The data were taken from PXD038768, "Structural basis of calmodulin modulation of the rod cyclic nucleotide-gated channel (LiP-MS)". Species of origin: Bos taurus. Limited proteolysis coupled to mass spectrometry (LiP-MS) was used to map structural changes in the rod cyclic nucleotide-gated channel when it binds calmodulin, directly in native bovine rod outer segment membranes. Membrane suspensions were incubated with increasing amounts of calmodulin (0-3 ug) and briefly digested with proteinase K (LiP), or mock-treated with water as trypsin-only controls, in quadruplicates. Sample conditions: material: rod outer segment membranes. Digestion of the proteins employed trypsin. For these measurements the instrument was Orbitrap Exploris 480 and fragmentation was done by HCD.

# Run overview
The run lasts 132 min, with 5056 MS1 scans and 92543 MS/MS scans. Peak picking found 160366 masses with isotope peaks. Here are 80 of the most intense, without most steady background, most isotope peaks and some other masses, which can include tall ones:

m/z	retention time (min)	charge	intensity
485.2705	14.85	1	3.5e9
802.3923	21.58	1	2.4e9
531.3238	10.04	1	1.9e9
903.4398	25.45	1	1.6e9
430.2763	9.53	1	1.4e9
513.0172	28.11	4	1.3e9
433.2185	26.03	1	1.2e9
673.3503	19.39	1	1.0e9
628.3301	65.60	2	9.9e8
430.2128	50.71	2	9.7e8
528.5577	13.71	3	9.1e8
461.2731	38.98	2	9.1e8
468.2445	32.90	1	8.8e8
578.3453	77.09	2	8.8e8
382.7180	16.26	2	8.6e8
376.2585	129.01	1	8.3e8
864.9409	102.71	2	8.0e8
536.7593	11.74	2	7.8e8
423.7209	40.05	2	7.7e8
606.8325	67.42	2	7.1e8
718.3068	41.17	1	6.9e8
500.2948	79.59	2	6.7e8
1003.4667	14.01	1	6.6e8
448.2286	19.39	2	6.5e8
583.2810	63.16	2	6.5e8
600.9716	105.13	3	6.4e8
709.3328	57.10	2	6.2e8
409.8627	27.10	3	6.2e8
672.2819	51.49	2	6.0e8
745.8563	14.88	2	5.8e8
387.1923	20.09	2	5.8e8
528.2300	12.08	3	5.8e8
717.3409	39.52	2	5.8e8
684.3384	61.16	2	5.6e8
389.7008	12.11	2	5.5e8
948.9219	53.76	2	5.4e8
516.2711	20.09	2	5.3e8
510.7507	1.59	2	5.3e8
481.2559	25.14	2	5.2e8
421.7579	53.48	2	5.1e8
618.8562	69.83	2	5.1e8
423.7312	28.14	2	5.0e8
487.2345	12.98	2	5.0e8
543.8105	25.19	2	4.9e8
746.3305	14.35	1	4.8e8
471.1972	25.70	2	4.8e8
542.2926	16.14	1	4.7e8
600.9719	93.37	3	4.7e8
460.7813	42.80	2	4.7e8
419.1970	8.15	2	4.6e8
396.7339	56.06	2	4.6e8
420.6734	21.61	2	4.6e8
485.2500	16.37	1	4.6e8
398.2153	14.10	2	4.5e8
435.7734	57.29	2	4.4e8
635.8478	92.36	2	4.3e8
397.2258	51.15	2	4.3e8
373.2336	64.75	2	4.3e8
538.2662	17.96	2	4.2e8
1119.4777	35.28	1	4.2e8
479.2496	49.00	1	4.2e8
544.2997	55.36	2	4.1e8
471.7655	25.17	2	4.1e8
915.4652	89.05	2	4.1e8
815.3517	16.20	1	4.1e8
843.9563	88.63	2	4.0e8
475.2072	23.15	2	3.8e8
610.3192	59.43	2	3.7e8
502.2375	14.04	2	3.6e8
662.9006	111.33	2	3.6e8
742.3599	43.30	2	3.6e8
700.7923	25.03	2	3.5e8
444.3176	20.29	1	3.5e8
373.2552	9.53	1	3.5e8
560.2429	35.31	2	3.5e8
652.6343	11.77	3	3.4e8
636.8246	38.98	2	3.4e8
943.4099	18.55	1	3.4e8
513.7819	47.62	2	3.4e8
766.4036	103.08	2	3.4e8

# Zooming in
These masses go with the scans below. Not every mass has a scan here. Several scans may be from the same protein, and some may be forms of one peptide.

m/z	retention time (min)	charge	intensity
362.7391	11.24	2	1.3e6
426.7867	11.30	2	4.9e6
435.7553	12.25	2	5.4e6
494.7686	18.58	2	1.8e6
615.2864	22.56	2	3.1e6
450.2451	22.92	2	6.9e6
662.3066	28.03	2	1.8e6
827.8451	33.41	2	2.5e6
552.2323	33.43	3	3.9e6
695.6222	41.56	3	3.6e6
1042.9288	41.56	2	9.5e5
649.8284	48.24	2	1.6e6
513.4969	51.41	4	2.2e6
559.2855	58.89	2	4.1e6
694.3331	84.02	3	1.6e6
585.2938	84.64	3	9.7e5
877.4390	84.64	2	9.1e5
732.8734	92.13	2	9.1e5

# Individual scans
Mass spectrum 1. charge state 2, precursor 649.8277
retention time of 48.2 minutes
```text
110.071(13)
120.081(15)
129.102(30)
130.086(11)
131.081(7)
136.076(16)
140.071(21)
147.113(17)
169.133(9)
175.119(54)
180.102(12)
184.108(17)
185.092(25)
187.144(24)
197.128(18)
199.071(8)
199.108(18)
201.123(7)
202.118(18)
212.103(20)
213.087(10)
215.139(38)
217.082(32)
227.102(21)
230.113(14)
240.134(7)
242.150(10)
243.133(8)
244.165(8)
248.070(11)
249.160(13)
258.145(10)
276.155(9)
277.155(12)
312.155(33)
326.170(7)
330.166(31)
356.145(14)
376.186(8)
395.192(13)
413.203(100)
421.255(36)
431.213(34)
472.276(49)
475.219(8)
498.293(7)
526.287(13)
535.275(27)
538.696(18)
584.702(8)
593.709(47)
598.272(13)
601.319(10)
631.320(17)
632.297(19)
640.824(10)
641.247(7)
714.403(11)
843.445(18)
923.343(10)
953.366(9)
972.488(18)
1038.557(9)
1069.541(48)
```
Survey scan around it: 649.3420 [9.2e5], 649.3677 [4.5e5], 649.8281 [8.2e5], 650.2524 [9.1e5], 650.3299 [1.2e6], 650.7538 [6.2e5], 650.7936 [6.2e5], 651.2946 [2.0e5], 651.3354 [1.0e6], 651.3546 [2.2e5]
Peak identities:
147.113	y1
276.155	y2
472.276	y4
601.319	y5
714.403	y6
843.445	y7
972.488	y8
1069.541	y9
535.275	y9²⁺
230.113	b2
129.102	y1-H2O
130.086	y1-NH3
258.145	y2-H2O
212.103	b2-H2O
213.087	b2-NH3
202.118	a2
640.824	precursor-H2O²⁺
326.170	internal EPV
356.145	internal PEE
598.272	internal PEELE
Peptide: QTPEELEPVEK
Confidence: very strong, 99%
Source protein: Microtubule associated protein 1B (MAP1B, A0A3Q1MTY6)

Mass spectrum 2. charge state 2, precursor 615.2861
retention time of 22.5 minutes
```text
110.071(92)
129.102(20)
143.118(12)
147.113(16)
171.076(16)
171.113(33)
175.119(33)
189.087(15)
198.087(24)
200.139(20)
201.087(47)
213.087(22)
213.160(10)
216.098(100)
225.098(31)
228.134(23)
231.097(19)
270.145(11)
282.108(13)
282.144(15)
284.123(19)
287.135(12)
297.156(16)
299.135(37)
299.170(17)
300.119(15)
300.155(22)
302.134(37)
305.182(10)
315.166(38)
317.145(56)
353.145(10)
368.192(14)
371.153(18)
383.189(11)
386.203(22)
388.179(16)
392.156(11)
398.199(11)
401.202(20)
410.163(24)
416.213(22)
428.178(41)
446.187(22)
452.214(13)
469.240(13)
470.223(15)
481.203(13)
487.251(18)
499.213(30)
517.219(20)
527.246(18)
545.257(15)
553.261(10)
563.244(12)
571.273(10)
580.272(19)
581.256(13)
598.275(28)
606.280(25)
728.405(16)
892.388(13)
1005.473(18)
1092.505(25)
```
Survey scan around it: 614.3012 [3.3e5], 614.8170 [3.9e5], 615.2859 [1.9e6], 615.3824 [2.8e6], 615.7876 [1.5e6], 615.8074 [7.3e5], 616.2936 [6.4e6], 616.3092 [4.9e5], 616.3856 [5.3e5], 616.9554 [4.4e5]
Peak identities:
147.113	y1
305.182	y3
892.388	y8
1005.473	y9
1092.505	y10
225.098	b2
129.102	y1-H2O
200.139	y2-H2O
416.213	y4-H2O
545.257	y5-H2O
606.280	precursor-H2O²⁺
110.071	immonium H
Peptide: HSLAEEEESAK
Confidence: very strong, 99%
Source protein: Microtubule associated protein 1B (MAP1B, A0A3Q1MTY6)

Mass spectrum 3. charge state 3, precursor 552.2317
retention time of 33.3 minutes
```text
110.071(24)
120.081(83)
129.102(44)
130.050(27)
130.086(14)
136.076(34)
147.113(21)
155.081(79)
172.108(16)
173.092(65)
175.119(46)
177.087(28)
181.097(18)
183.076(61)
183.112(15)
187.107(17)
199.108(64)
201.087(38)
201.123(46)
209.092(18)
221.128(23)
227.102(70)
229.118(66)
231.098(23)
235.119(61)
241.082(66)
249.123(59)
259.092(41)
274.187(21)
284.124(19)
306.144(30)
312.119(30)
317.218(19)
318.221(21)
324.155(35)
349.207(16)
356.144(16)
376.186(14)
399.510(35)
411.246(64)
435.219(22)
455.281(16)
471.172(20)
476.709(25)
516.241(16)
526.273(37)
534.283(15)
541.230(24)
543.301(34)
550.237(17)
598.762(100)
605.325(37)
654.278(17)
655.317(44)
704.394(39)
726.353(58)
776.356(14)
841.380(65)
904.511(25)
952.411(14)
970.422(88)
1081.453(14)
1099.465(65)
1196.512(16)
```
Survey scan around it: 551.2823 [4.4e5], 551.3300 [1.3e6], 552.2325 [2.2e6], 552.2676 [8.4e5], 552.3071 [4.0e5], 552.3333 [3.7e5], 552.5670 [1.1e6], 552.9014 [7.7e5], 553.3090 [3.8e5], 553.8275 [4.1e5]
Peak identities:
175.119	y1
274.187	y2
411.246	y3
526.273	y4
655.317	y5
726.353	y6
841.380	y7
970.422	y8
1099.465	y9
550.237	y9²⁺
1196.512	y10
598.762	y10²⁺
201.087	b2
952.411	y8-H2O
476.709	y8-H2O²⁺
1081.453	y9-H2O
541.230	y9-H2O²⁺
654.278	y11-H2O²⁺
183.076	b2-H2O
312.119	b3-H2O
173.092	a2
199.108	internal EP-CO
209.092	internal EP-H2O
227.102	internal EP
231.098	internal EE-CO
241.082	internal EE-H2O
259.092	internal EE
356.144	internal EEP
471.172	internal PEED
110.071	immonium H
Peptide: EAEEPEEDAEDHVR
Confidence: very strong, 99%
Source protein: Microtubule associated protein 1B (MAP1B, A0A3Q1MTY6)

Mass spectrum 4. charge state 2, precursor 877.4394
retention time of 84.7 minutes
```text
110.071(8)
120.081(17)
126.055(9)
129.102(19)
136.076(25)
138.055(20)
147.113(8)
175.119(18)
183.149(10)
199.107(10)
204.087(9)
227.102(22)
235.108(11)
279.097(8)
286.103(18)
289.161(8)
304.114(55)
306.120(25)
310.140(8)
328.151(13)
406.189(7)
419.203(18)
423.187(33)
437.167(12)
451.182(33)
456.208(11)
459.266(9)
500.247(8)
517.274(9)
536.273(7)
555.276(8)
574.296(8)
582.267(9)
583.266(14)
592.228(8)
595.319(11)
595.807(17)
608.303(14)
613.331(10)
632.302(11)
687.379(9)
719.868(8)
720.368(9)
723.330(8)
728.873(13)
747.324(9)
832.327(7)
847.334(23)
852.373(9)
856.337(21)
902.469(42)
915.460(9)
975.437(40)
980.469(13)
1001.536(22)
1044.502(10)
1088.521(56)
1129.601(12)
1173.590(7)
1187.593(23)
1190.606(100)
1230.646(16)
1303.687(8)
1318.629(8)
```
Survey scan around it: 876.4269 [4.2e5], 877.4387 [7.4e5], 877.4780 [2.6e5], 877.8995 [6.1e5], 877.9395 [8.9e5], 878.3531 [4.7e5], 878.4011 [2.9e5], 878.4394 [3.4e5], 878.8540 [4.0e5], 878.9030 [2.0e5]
Peak identities:
147.113	y1
608.303	y5
723.330	y6
852.373	y7
980.469	y8
1190.606	y10
595.807	y10²⁺
1303.687	y11
304.114	b3
451.182	b4
129.102	y1-H2O
286.103	b3-H2O
423.187	a4
120.081	immonium F
Peptide: STDFIPIKEDFGQEK
Confidence: very strong, 99%
Source protein: Microtubule associated protein 1B (MAP1B, A0A3Q1MTY6)

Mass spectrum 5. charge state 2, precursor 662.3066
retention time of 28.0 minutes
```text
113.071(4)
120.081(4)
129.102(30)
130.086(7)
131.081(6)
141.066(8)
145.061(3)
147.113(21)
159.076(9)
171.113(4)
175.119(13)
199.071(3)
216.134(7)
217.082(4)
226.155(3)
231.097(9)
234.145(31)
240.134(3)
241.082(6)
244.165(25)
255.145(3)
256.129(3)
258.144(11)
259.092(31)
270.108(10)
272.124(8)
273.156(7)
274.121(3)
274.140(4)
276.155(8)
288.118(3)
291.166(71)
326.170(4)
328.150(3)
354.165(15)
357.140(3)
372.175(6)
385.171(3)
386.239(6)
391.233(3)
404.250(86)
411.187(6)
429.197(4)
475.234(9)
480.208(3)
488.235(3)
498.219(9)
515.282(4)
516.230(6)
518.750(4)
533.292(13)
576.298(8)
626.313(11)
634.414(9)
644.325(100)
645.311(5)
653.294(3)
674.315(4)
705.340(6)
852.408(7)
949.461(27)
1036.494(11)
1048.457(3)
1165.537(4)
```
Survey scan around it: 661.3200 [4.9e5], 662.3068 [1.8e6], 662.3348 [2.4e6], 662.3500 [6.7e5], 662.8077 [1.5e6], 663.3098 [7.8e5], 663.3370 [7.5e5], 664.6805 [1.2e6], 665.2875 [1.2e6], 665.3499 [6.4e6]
Peak identities:
147.113	y1
276.155	y2
576.298	y5
705.340	y6
852.408	y7
949.461	y8
475.234	y8²⁺
1036.494	y9
518.750	y9²⁺
1165.537	y10
159.076	b2
288.118	b3
1048.457	b10
129.102	y1-H2O
130.086	y1-NH3
258.144	y2-H2O
141.066	b2-H2O
270.108	b3-H2O
357.140	b4-H2O
131.081	a2
653.294	precursor-H2O²⁺
674.315	internal PFEGKD
120.081	immonium F
Peptide: GTESPFEGKDEK
Confidence: very strong, 98%
Source protein: Microtubule associated protein 1B (MAP1B, A0A3Q1MTY6)

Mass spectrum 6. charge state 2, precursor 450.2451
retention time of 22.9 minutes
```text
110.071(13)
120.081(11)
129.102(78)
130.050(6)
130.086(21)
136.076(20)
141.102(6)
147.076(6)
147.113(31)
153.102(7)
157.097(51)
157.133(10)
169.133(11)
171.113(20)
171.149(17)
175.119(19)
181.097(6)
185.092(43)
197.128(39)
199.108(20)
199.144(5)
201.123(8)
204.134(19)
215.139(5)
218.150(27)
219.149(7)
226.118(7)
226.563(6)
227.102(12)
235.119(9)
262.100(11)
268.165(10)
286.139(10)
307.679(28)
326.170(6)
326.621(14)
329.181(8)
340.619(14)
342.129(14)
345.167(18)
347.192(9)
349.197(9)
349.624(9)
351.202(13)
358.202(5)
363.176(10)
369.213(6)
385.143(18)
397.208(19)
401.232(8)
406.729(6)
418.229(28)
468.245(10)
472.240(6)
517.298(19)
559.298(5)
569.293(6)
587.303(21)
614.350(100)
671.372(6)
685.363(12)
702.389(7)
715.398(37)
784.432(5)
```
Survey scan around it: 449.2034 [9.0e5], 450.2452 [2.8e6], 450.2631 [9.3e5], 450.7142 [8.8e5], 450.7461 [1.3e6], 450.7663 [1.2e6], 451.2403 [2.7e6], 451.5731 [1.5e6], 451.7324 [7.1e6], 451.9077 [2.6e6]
Peak identities:
147.113	y1
218.150	y2
347.192	y3
418.229	y4
517.298	y5
614.350	y6
307.679	y6²⁺
715.398	y7
358.202	y7²⁺
406.729	y8²⁺
185.092	b2
286.139	b3
129.102	y1-H2O
130.086	y1-NH3
201.123	y2-NH3
329.181	y3-H2O
349.197	y7-H2O²⁺
157.097	a2
169.133	internal PV-CO
171.113	internal VA
181.097	internal PT-H2O
197.128	internal PV
199.108	internal PT
268.165	internal PVA
369.213	internal TPVA
397.208	internal PVAE
468.245	internal PVAEA
Peptide: SPTPVAEAK
Confidence: very strong, 99%
Source protein: Microtubule associated protein 1B (MAP1B, A0A3Q1MTY6)

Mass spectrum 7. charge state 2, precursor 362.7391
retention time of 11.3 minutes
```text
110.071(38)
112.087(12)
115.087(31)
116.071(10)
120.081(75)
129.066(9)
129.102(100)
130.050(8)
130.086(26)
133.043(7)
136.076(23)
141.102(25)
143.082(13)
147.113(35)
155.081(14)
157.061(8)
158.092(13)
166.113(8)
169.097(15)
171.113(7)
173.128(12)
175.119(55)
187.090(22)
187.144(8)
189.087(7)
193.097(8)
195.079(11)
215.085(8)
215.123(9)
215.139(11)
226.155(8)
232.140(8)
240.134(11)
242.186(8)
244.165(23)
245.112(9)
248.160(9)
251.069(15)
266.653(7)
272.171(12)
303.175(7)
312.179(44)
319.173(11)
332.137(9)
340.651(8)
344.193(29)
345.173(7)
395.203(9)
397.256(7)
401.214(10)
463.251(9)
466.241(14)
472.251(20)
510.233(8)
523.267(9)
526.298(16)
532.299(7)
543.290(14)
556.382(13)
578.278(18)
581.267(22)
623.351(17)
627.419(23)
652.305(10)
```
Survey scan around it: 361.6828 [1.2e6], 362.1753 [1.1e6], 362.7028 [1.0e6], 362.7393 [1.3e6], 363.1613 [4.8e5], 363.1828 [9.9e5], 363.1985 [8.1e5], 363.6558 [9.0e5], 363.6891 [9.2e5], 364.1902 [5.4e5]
Peak identities:
147.113	y1
244.165	y2
556.382	y5
627.419	y6
169.097	b2
240.134	b3
129.102	y1-H2O
130.086	y1-NH3
226.155	y2-H2O
141.102	a2
Peptide: PAALKPK
Confidence: strong, 95%
Source protein: Microtubule associated protein 1B (MAP1B, A0A3Q1MTY6)

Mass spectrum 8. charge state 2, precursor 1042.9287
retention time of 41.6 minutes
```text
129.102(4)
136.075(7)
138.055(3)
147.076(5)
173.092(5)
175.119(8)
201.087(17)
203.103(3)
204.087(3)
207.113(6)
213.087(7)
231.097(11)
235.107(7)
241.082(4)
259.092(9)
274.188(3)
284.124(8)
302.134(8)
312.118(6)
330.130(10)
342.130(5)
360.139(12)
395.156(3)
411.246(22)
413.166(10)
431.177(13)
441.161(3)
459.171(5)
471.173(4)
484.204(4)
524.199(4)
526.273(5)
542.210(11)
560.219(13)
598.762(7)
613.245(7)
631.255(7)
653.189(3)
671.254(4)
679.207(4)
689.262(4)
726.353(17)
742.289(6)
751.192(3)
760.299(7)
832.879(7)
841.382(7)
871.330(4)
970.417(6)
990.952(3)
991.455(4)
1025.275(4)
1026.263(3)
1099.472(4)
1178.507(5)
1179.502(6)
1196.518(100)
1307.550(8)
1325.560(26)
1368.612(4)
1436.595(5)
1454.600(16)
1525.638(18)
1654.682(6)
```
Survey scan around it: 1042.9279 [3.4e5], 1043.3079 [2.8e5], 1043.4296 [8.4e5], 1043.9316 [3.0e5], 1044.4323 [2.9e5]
Compared with scan 3, this peptide measures about 430.17 Da heavier. The peaks in common include that scan's y3, y4, y6, y7, y8, y9, y10 and y10²⁺. Shifted by that mass: that scan's b2 to 631.255 (b6 here).
Peak identities:
175.119	y1
274.188	y2
411.246	y3
526.273	y4
726.353	y6
841.382	y7
970.417	y8
1099.472	y9
1196.518	y10
598.762	y10²⁺
1325.560	y11
1454.600	y12
1525.638	y13
1654.682	y14
201.087	b2
302.134	b3
431.177	b4
560.219	b5
631.255	b6
760.299	b7
1178.507	y10-H2O
1307.550	y11-H2O
1436.595	y12-H2O
284.124	b3-H2O
413.166	b4-H2O
542.210	b5-H2O
613.245	b6-H2O
742.289	b7-H2O
871.330	b8-H2O
173.092	a2
203.103	internal ET-CO
213.087	internal ET-H2O
231.097	internal ET
241.082	internal EE-H2O
259.092	internal EE
312.118	internal EEA-H2O
330.130	internal EEA
342.130	internal ETE-H2O
360.139	internal ETE
459.171	internal EEAE
471.173	internal PEED
671.254	internal PEEDAE
1179.502	y10-H2O 13C
Peptide: AETEEAEEPEEDAEDHVR
Confidence: very strong, 99%
Source protein: Microtubule associated protein 1B (MAP1B, A0A3Q1MTY6)

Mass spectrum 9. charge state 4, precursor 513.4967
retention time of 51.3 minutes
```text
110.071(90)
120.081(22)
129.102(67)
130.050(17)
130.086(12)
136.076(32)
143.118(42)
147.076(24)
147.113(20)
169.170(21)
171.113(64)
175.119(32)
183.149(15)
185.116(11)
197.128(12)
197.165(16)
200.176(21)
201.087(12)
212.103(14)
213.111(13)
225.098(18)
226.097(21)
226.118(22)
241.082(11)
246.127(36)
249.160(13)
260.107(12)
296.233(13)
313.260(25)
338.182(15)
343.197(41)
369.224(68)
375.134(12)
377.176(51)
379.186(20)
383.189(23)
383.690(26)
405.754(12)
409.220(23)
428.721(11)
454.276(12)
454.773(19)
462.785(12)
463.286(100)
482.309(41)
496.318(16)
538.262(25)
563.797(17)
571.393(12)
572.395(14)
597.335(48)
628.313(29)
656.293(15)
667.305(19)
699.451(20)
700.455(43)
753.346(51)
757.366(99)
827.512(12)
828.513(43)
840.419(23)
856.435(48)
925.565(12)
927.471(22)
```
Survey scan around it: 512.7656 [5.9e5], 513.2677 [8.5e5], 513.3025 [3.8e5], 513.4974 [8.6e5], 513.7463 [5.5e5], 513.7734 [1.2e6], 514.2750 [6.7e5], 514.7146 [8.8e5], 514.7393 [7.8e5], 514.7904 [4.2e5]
Peak identities:
147.113	y1
454.276	y4
840.419	y8
563.797	y11²⁺
628.313	y12²⁺
757.366	y14²⁺
225.098	b2
338.182	b3
409.220	b4
538.262	b5
667.305	b6
129.102	y1-H2O
130.086	y1-NH3
110.071	immonium H
Peptide: HSLAEEEESAKAEADAHVK
Confidence: very strong, 99%
Source protein: Microtubule associated protein 1B (MAP1B, A0A3Q1MTY6)

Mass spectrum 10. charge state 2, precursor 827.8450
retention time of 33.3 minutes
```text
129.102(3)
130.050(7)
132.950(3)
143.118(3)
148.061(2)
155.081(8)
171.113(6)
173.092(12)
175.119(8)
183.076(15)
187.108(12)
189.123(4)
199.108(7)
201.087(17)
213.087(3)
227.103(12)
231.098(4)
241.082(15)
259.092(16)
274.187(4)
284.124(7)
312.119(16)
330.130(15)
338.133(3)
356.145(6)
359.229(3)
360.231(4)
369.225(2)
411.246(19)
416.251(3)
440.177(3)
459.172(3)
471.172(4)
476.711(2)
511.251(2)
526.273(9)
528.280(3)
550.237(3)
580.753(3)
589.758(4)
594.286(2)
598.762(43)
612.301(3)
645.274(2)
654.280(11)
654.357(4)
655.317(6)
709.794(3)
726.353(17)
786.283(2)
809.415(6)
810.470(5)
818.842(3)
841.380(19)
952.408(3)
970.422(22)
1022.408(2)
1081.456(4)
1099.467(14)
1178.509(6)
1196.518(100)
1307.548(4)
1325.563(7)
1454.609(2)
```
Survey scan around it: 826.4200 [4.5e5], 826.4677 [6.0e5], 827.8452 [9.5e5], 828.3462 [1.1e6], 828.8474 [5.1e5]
The same neutral mass as scan 3, in a different charge state and at about the same time. Recurring here: that scan's y5, y6, y7, y8, y9, y9²⁺, y10 and y10²⁺.
Peak identities:
175.119	y1
274.187	y2
411.246	y3
526.273	y4
655.317	y5
726.353	y6
841.380	y7
970.422	y8
1099.467	y9
550.237	y9²⁺
1196.518	y10
598.762	y10²⁺
1325.563	y11
1454.609	y12
201.087	b2
330.130	b3
459.172	b4
952.408	y8-H2O
476.711	y8-H2O²⁺
1081.456	y9-H2O
1178.509	y10-H2O
589.758	y10-H2O²⁺
1307.548	y11-H2O
654.280	y11-H2O²⁺
183.076	b2-H2O
312.119	b3-H2O
173.092	a2
818.842	precursor-H2O²⁺
199.108	internal EP-CO
227.103	internal EP
231.098	internal EE-CO
241.082	internal EE-H2O
259.092	internal EE
338.133	internal EEP-H2O
356.145	internal EEP
471.172	internal PEED
Peptide: EAEEPEEDAEDHVR
Confidence: very strong, 99%
Source protein: Microtubule associated protein 1B (MAP1B, A0A3Q1MTY6)

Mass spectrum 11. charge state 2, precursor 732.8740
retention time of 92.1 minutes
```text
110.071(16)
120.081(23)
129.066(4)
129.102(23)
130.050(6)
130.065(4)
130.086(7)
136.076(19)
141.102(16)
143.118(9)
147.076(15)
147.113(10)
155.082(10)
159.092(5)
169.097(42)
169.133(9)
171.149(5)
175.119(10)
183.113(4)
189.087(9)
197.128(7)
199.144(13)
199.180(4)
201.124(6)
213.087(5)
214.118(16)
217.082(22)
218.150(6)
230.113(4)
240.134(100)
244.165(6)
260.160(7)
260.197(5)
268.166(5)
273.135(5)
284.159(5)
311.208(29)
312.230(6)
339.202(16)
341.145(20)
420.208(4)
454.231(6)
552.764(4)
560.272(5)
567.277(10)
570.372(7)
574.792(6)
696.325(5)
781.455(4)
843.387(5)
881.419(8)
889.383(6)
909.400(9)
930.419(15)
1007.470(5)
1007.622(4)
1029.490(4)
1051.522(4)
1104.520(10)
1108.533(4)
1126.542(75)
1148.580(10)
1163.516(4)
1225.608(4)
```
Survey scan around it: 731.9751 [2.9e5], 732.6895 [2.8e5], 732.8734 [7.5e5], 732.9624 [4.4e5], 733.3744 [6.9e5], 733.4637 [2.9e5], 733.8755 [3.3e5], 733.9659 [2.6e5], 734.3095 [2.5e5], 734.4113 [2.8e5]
Peak identities:
147.113	y1
218.150	y2
420.208	y4
567.277	y5
696.325	y6
843.387	y7
930.419	y8
1029.490	y9
1126.542	y10
1225.608	y11
169.097	b2
240.134	b3
339.202	b4
129.102	y1-H2O
130.086	y1-NH3
201.124	y2-NH3
1108.533	y10-H2O
141.102	a2
311.208	a4
169.133	internal VP-CO
197.128	internal VP
268.166	internal AVP
284.159	internal PVS
560.272	internal PVSFE
120.081	immonium F
Peptide: PAAVPVSFEFSDAK
Confidence: very strong, 99%
Source protein: Microtubule associated protein 1B (MAP1B, A0A3Q1MTY6)

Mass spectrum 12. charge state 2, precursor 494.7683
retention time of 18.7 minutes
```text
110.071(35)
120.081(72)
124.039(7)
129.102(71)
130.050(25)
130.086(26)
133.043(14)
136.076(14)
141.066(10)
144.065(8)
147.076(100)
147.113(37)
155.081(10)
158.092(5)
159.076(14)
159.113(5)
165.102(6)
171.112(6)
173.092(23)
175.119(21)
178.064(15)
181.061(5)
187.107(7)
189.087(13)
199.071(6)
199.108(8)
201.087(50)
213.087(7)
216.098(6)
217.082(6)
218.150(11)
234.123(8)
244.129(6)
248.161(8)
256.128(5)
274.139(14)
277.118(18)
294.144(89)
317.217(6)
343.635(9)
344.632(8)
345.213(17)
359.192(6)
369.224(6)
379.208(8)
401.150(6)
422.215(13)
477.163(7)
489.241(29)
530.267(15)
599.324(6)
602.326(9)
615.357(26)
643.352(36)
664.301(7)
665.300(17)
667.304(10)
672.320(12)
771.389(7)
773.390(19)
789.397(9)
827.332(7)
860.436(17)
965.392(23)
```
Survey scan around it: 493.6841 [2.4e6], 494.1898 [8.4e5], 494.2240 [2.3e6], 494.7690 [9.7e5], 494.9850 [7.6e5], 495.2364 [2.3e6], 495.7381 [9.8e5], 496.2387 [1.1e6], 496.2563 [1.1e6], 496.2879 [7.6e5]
Peak identities:
147.113	y1
218.150	y2
317.217	y3
789.397	y7
860.436	y8
672.320	b6
771.389	b7
129.102	y1-H2O
130.086	y1-NH3
Peptide: KAEEVDVAK
Confidence: strong, 85%
Also possible: something else [very weak, 15%]
Source protein: Microtubule associated protein 1B (MAP1B, A0A3Q1MTY6)

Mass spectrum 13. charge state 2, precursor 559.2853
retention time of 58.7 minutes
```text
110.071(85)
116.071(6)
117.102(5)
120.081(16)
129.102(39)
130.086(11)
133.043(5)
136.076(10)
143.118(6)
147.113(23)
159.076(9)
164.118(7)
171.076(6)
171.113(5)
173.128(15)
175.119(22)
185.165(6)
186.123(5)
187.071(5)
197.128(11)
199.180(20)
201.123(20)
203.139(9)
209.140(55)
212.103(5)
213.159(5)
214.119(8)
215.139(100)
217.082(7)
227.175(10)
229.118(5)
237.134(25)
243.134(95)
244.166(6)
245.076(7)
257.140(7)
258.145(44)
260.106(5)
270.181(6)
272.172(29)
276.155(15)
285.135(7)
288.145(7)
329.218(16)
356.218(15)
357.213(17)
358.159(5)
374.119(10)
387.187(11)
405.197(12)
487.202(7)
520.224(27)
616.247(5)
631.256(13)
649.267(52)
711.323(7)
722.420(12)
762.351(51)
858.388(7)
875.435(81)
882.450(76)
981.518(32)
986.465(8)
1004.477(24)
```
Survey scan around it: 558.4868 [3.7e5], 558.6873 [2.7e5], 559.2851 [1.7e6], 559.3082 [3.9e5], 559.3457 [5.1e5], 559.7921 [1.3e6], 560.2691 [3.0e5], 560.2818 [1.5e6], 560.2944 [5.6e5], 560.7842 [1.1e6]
Peak identities:
147.113	y1
276.155	y2
405.197	y3
520.224	y4
649.267	y5
762.351	y6
875.435	y7
1004.477	y8
243.134	b2
356.218	b3
129.102	y1-H2O
130.086	y1-NH3
258.145	y2-H2O
387.187	y3-H2O
631.256	y5-H2O
986.465	y8-H2O
215.139	a2
199.180	internal LI-CO
217.082	internal ED-CO
227.175	internal LI
245.076	internal ED
358.159	internal IED
374.119	internal EDE
487.202	internal IEDE
Peptide: LELIEDEEK
Confidence: very strong, 99%
Source protein: Microtubule associated protein 1B (MAP1B, A0A3Q1MTY6)

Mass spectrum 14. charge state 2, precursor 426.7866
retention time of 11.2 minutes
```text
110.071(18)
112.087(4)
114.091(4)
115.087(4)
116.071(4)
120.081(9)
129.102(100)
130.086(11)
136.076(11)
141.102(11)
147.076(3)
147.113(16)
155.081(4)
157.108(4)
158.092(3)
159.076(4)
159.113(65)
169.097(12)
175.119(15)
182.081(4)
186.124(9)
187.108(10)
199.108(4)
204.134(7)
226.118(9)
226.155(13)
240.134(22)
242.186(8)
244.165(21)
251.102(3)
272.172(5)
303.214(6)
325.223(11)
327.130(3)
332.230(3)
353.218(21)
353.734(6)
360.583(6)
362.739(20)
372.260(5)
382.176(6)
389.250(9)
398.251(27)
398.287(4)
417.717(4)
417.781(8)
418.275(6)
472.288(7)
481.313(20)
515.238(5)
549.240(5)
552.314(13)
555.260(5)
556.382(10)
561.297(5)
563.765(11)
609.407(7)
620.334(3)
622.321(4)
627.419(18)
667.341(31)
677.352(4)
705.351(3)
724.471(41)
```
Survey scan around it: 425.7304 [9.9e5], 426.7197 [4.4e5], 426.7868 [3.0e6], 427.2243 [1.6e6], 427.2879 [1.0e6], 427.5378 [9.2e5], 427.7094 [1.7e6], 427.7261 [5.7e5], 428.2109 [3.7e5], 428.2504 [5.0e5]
Compared with scan 7, the neutral mass is about 128.10 Da heavier. Recurring here: that scan's y1, y2, y5 and y6.
Peak identities:
147.113	y1
244.165	y2
372.260	y3
556.382	y5
627.419	y6
724.471	y7
362.739	y7²⁺
226.155	b2
481.313	b5
609.407	b6
353.734	b7²⁺
129.102	y1-H2O
130.086	y1-NH3
417.781	precursor-H2O²⁺
418.275	precursor-NH3²⁺
240.134	internal PAA
353.218	internal PAAL
Peptide: KPAALKPK
Confidence: very strong, 99%
Source protein: Microtubule associated protein 1B (MAP1B, A0A3Q1MTY6)

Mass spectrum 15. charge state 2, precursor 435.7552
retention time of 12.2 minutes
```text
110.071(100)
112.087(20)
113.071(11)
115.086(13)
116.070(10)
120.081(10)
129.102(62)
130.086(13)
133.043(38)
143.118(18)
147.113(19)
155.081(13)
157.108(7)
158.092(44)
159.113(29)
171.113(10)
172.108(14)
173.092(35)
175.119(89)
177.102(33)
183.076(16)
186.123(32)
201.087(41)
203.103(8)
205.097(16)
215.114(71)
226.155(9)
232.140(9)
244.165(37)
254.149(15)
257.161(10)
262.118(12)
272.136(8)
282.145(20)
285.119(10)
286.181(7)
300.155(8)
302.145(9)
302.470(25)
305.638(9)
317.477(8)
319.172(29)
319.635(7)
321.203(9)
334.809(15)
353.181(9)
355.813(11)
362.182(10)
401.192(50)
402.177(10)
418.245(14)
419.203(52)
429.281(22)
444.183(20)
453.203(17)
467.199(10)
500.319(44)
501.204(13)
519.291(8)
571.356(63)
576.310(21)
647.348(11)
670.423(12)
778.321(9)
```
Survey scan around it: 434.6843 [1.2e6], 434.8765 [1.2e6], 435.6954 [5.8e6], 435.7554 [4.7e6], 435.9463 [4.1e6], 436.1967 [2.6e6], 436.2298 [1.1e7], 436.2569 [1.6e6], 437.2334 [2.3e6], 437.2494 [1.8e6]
Peak identities:
147.113	y1
244.165	y2
429.281	y4
500.319	y5
571.356	y6
286.181	y6²⁺
670.423	y7
201.087	b2
300.155	b3
129.102	y1-H2O
130.086	y1-NH3
226.155	y2-H2O
183.076	b2-H2O
282.145	b3-H2O
353.181	b4-H2O
173.092	a2
257.161	internal AGK
Peptide: EAVAAGKPK
Confidence: very strong, 99%
Source protein: Microtubule associated protein 1B (MAP1B, A0A3Q1MTY6)

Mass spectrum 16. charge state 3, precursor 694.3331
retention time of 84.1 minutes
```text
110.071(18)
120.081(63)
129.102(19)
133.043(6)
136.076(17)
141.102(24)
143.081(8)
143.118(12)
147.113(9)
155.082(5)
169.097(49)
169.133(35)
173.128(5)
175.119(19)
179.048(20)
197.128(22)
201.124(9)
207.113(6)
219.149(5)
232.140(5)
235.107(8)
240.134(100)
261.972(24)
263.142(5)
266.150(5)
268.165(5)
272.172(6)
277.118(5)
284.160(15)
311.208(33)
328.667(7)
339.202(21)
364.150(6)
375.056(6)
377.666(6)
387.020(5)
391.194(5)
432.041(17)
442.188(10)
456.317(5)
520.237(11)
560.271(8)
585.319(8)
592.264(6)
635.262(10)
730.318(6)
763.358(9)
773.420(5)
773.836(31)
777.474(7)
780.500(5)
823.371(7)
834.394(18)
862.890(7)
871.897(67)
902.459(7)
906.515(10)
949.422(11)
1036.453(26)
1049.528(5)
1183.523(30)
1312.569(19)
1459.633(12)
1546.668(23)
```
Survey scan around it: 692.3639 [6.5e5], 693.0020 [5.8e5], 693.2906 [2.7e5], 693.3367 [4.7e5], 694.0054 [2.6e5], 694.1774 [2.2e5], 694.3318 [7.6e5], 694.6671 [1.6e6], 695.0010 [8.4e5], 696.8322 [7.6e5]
Compared with scan 11, this peptide measures about 616.24 Da heavier. Recurring here: that scan's b2, b3 and b4. Moved by the same mass: that scan's y1 to 763.358 (y6 here), y2 to 834.394 (y7 here), y4 to 1036.453 (y9 here), y5 to 1183.523 (y10 here), y6 to 1312.569 (y11 here).
Peak identities:
175.119	y1
391.194	y3
520.237	y4
635.262	y5
763.358	y6
834.394	y7
949.422	y8
1036.453	y9
1183.523	y10
592.264	y10²⁺
1312.569	y11
1459.633	y12
730.318	y12²⁺
1546.668	y13
773.836	y13²⁺
823.371	y14²⁺
871.897	y15²⁺
169.097	b2
240.134	b3
339.202	b4
862.890	y15-H2O²⁺
141.102	a2
311.208	a4
143.081	internal AA
169.133	internal VP-CO
197.128	internal VP
207.113	internal SF-CO
235.107	internal SF
266.150	internal PVS-H2O
268.165	internal AVP
277.118	internal FE
284.160	internal PVS
364.150	internal SFE
560.271	internal PVSFE
120.081	immonium F
Peptide: PAAVPVSFEFSDAKDESER
Confidence: very strong, 99%
Source protein: Microtubule associated protein 1B (MAP1B, A0A3Q1MTY6)

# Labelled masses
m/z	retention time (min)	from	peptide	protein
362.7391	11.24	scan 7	PAALKPK	MAP1B
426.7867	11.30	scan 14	KPAALKPK	MAP1B
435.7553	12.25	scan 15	EAVAAGKPK	MAP1B
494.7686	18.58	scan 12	KAEEVDVAK	MAP1B
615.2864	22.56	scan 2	HSLAEEEESAK	MAP1B
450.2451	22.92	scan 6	SPTPVAEAK	MAP1B
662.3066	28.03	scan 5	GTESPFEGKDEK	MAP1B
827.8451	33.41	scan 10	EAEEPEEDAEDHVR	MAP1B
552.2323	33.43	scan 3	EAEEPEEDAEDHVR	MAP1B
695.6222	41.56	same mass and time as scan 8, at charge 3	AETEEAEEPEEDAEDHVR	MAP1B
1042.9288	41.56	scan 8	AETEEAEEPEEDAEDHVR	MAP1B
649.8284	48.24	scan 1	QTPEELEPVEK	MAP1B
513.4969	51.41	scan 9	HSLAEEEESAKAEADAHVK	MAP1B
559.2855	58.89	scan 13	LELIEDEEK	MAP1B
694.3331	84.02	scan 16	PAAVPVSFEFSDAKDESER	MAP1B
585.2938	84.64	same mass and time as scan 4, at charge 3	STDFIPIKEDFGQEK	MAP1B
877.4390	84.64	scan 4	STDFIPIKEDFGQEK	MAP1B
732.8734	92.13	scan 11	PAAVPVSFEFSDAK	MAP1B

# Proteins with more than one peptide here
- Scans 1, 2, 3, 4, 5, 6, 7, 8, 9, 10, 11, 12, 13, 14, 15 and 16: 15 peptides of Microtubule associated protein 1B (MAP1B, A0A3Q1MTY6). These scans cover residues 742-758, 769-777, 841-849, 855-863, 904-914, 943-960, 966-984, 1350-1368, 1418-1429 and 1456-1470 of its 2463 residues.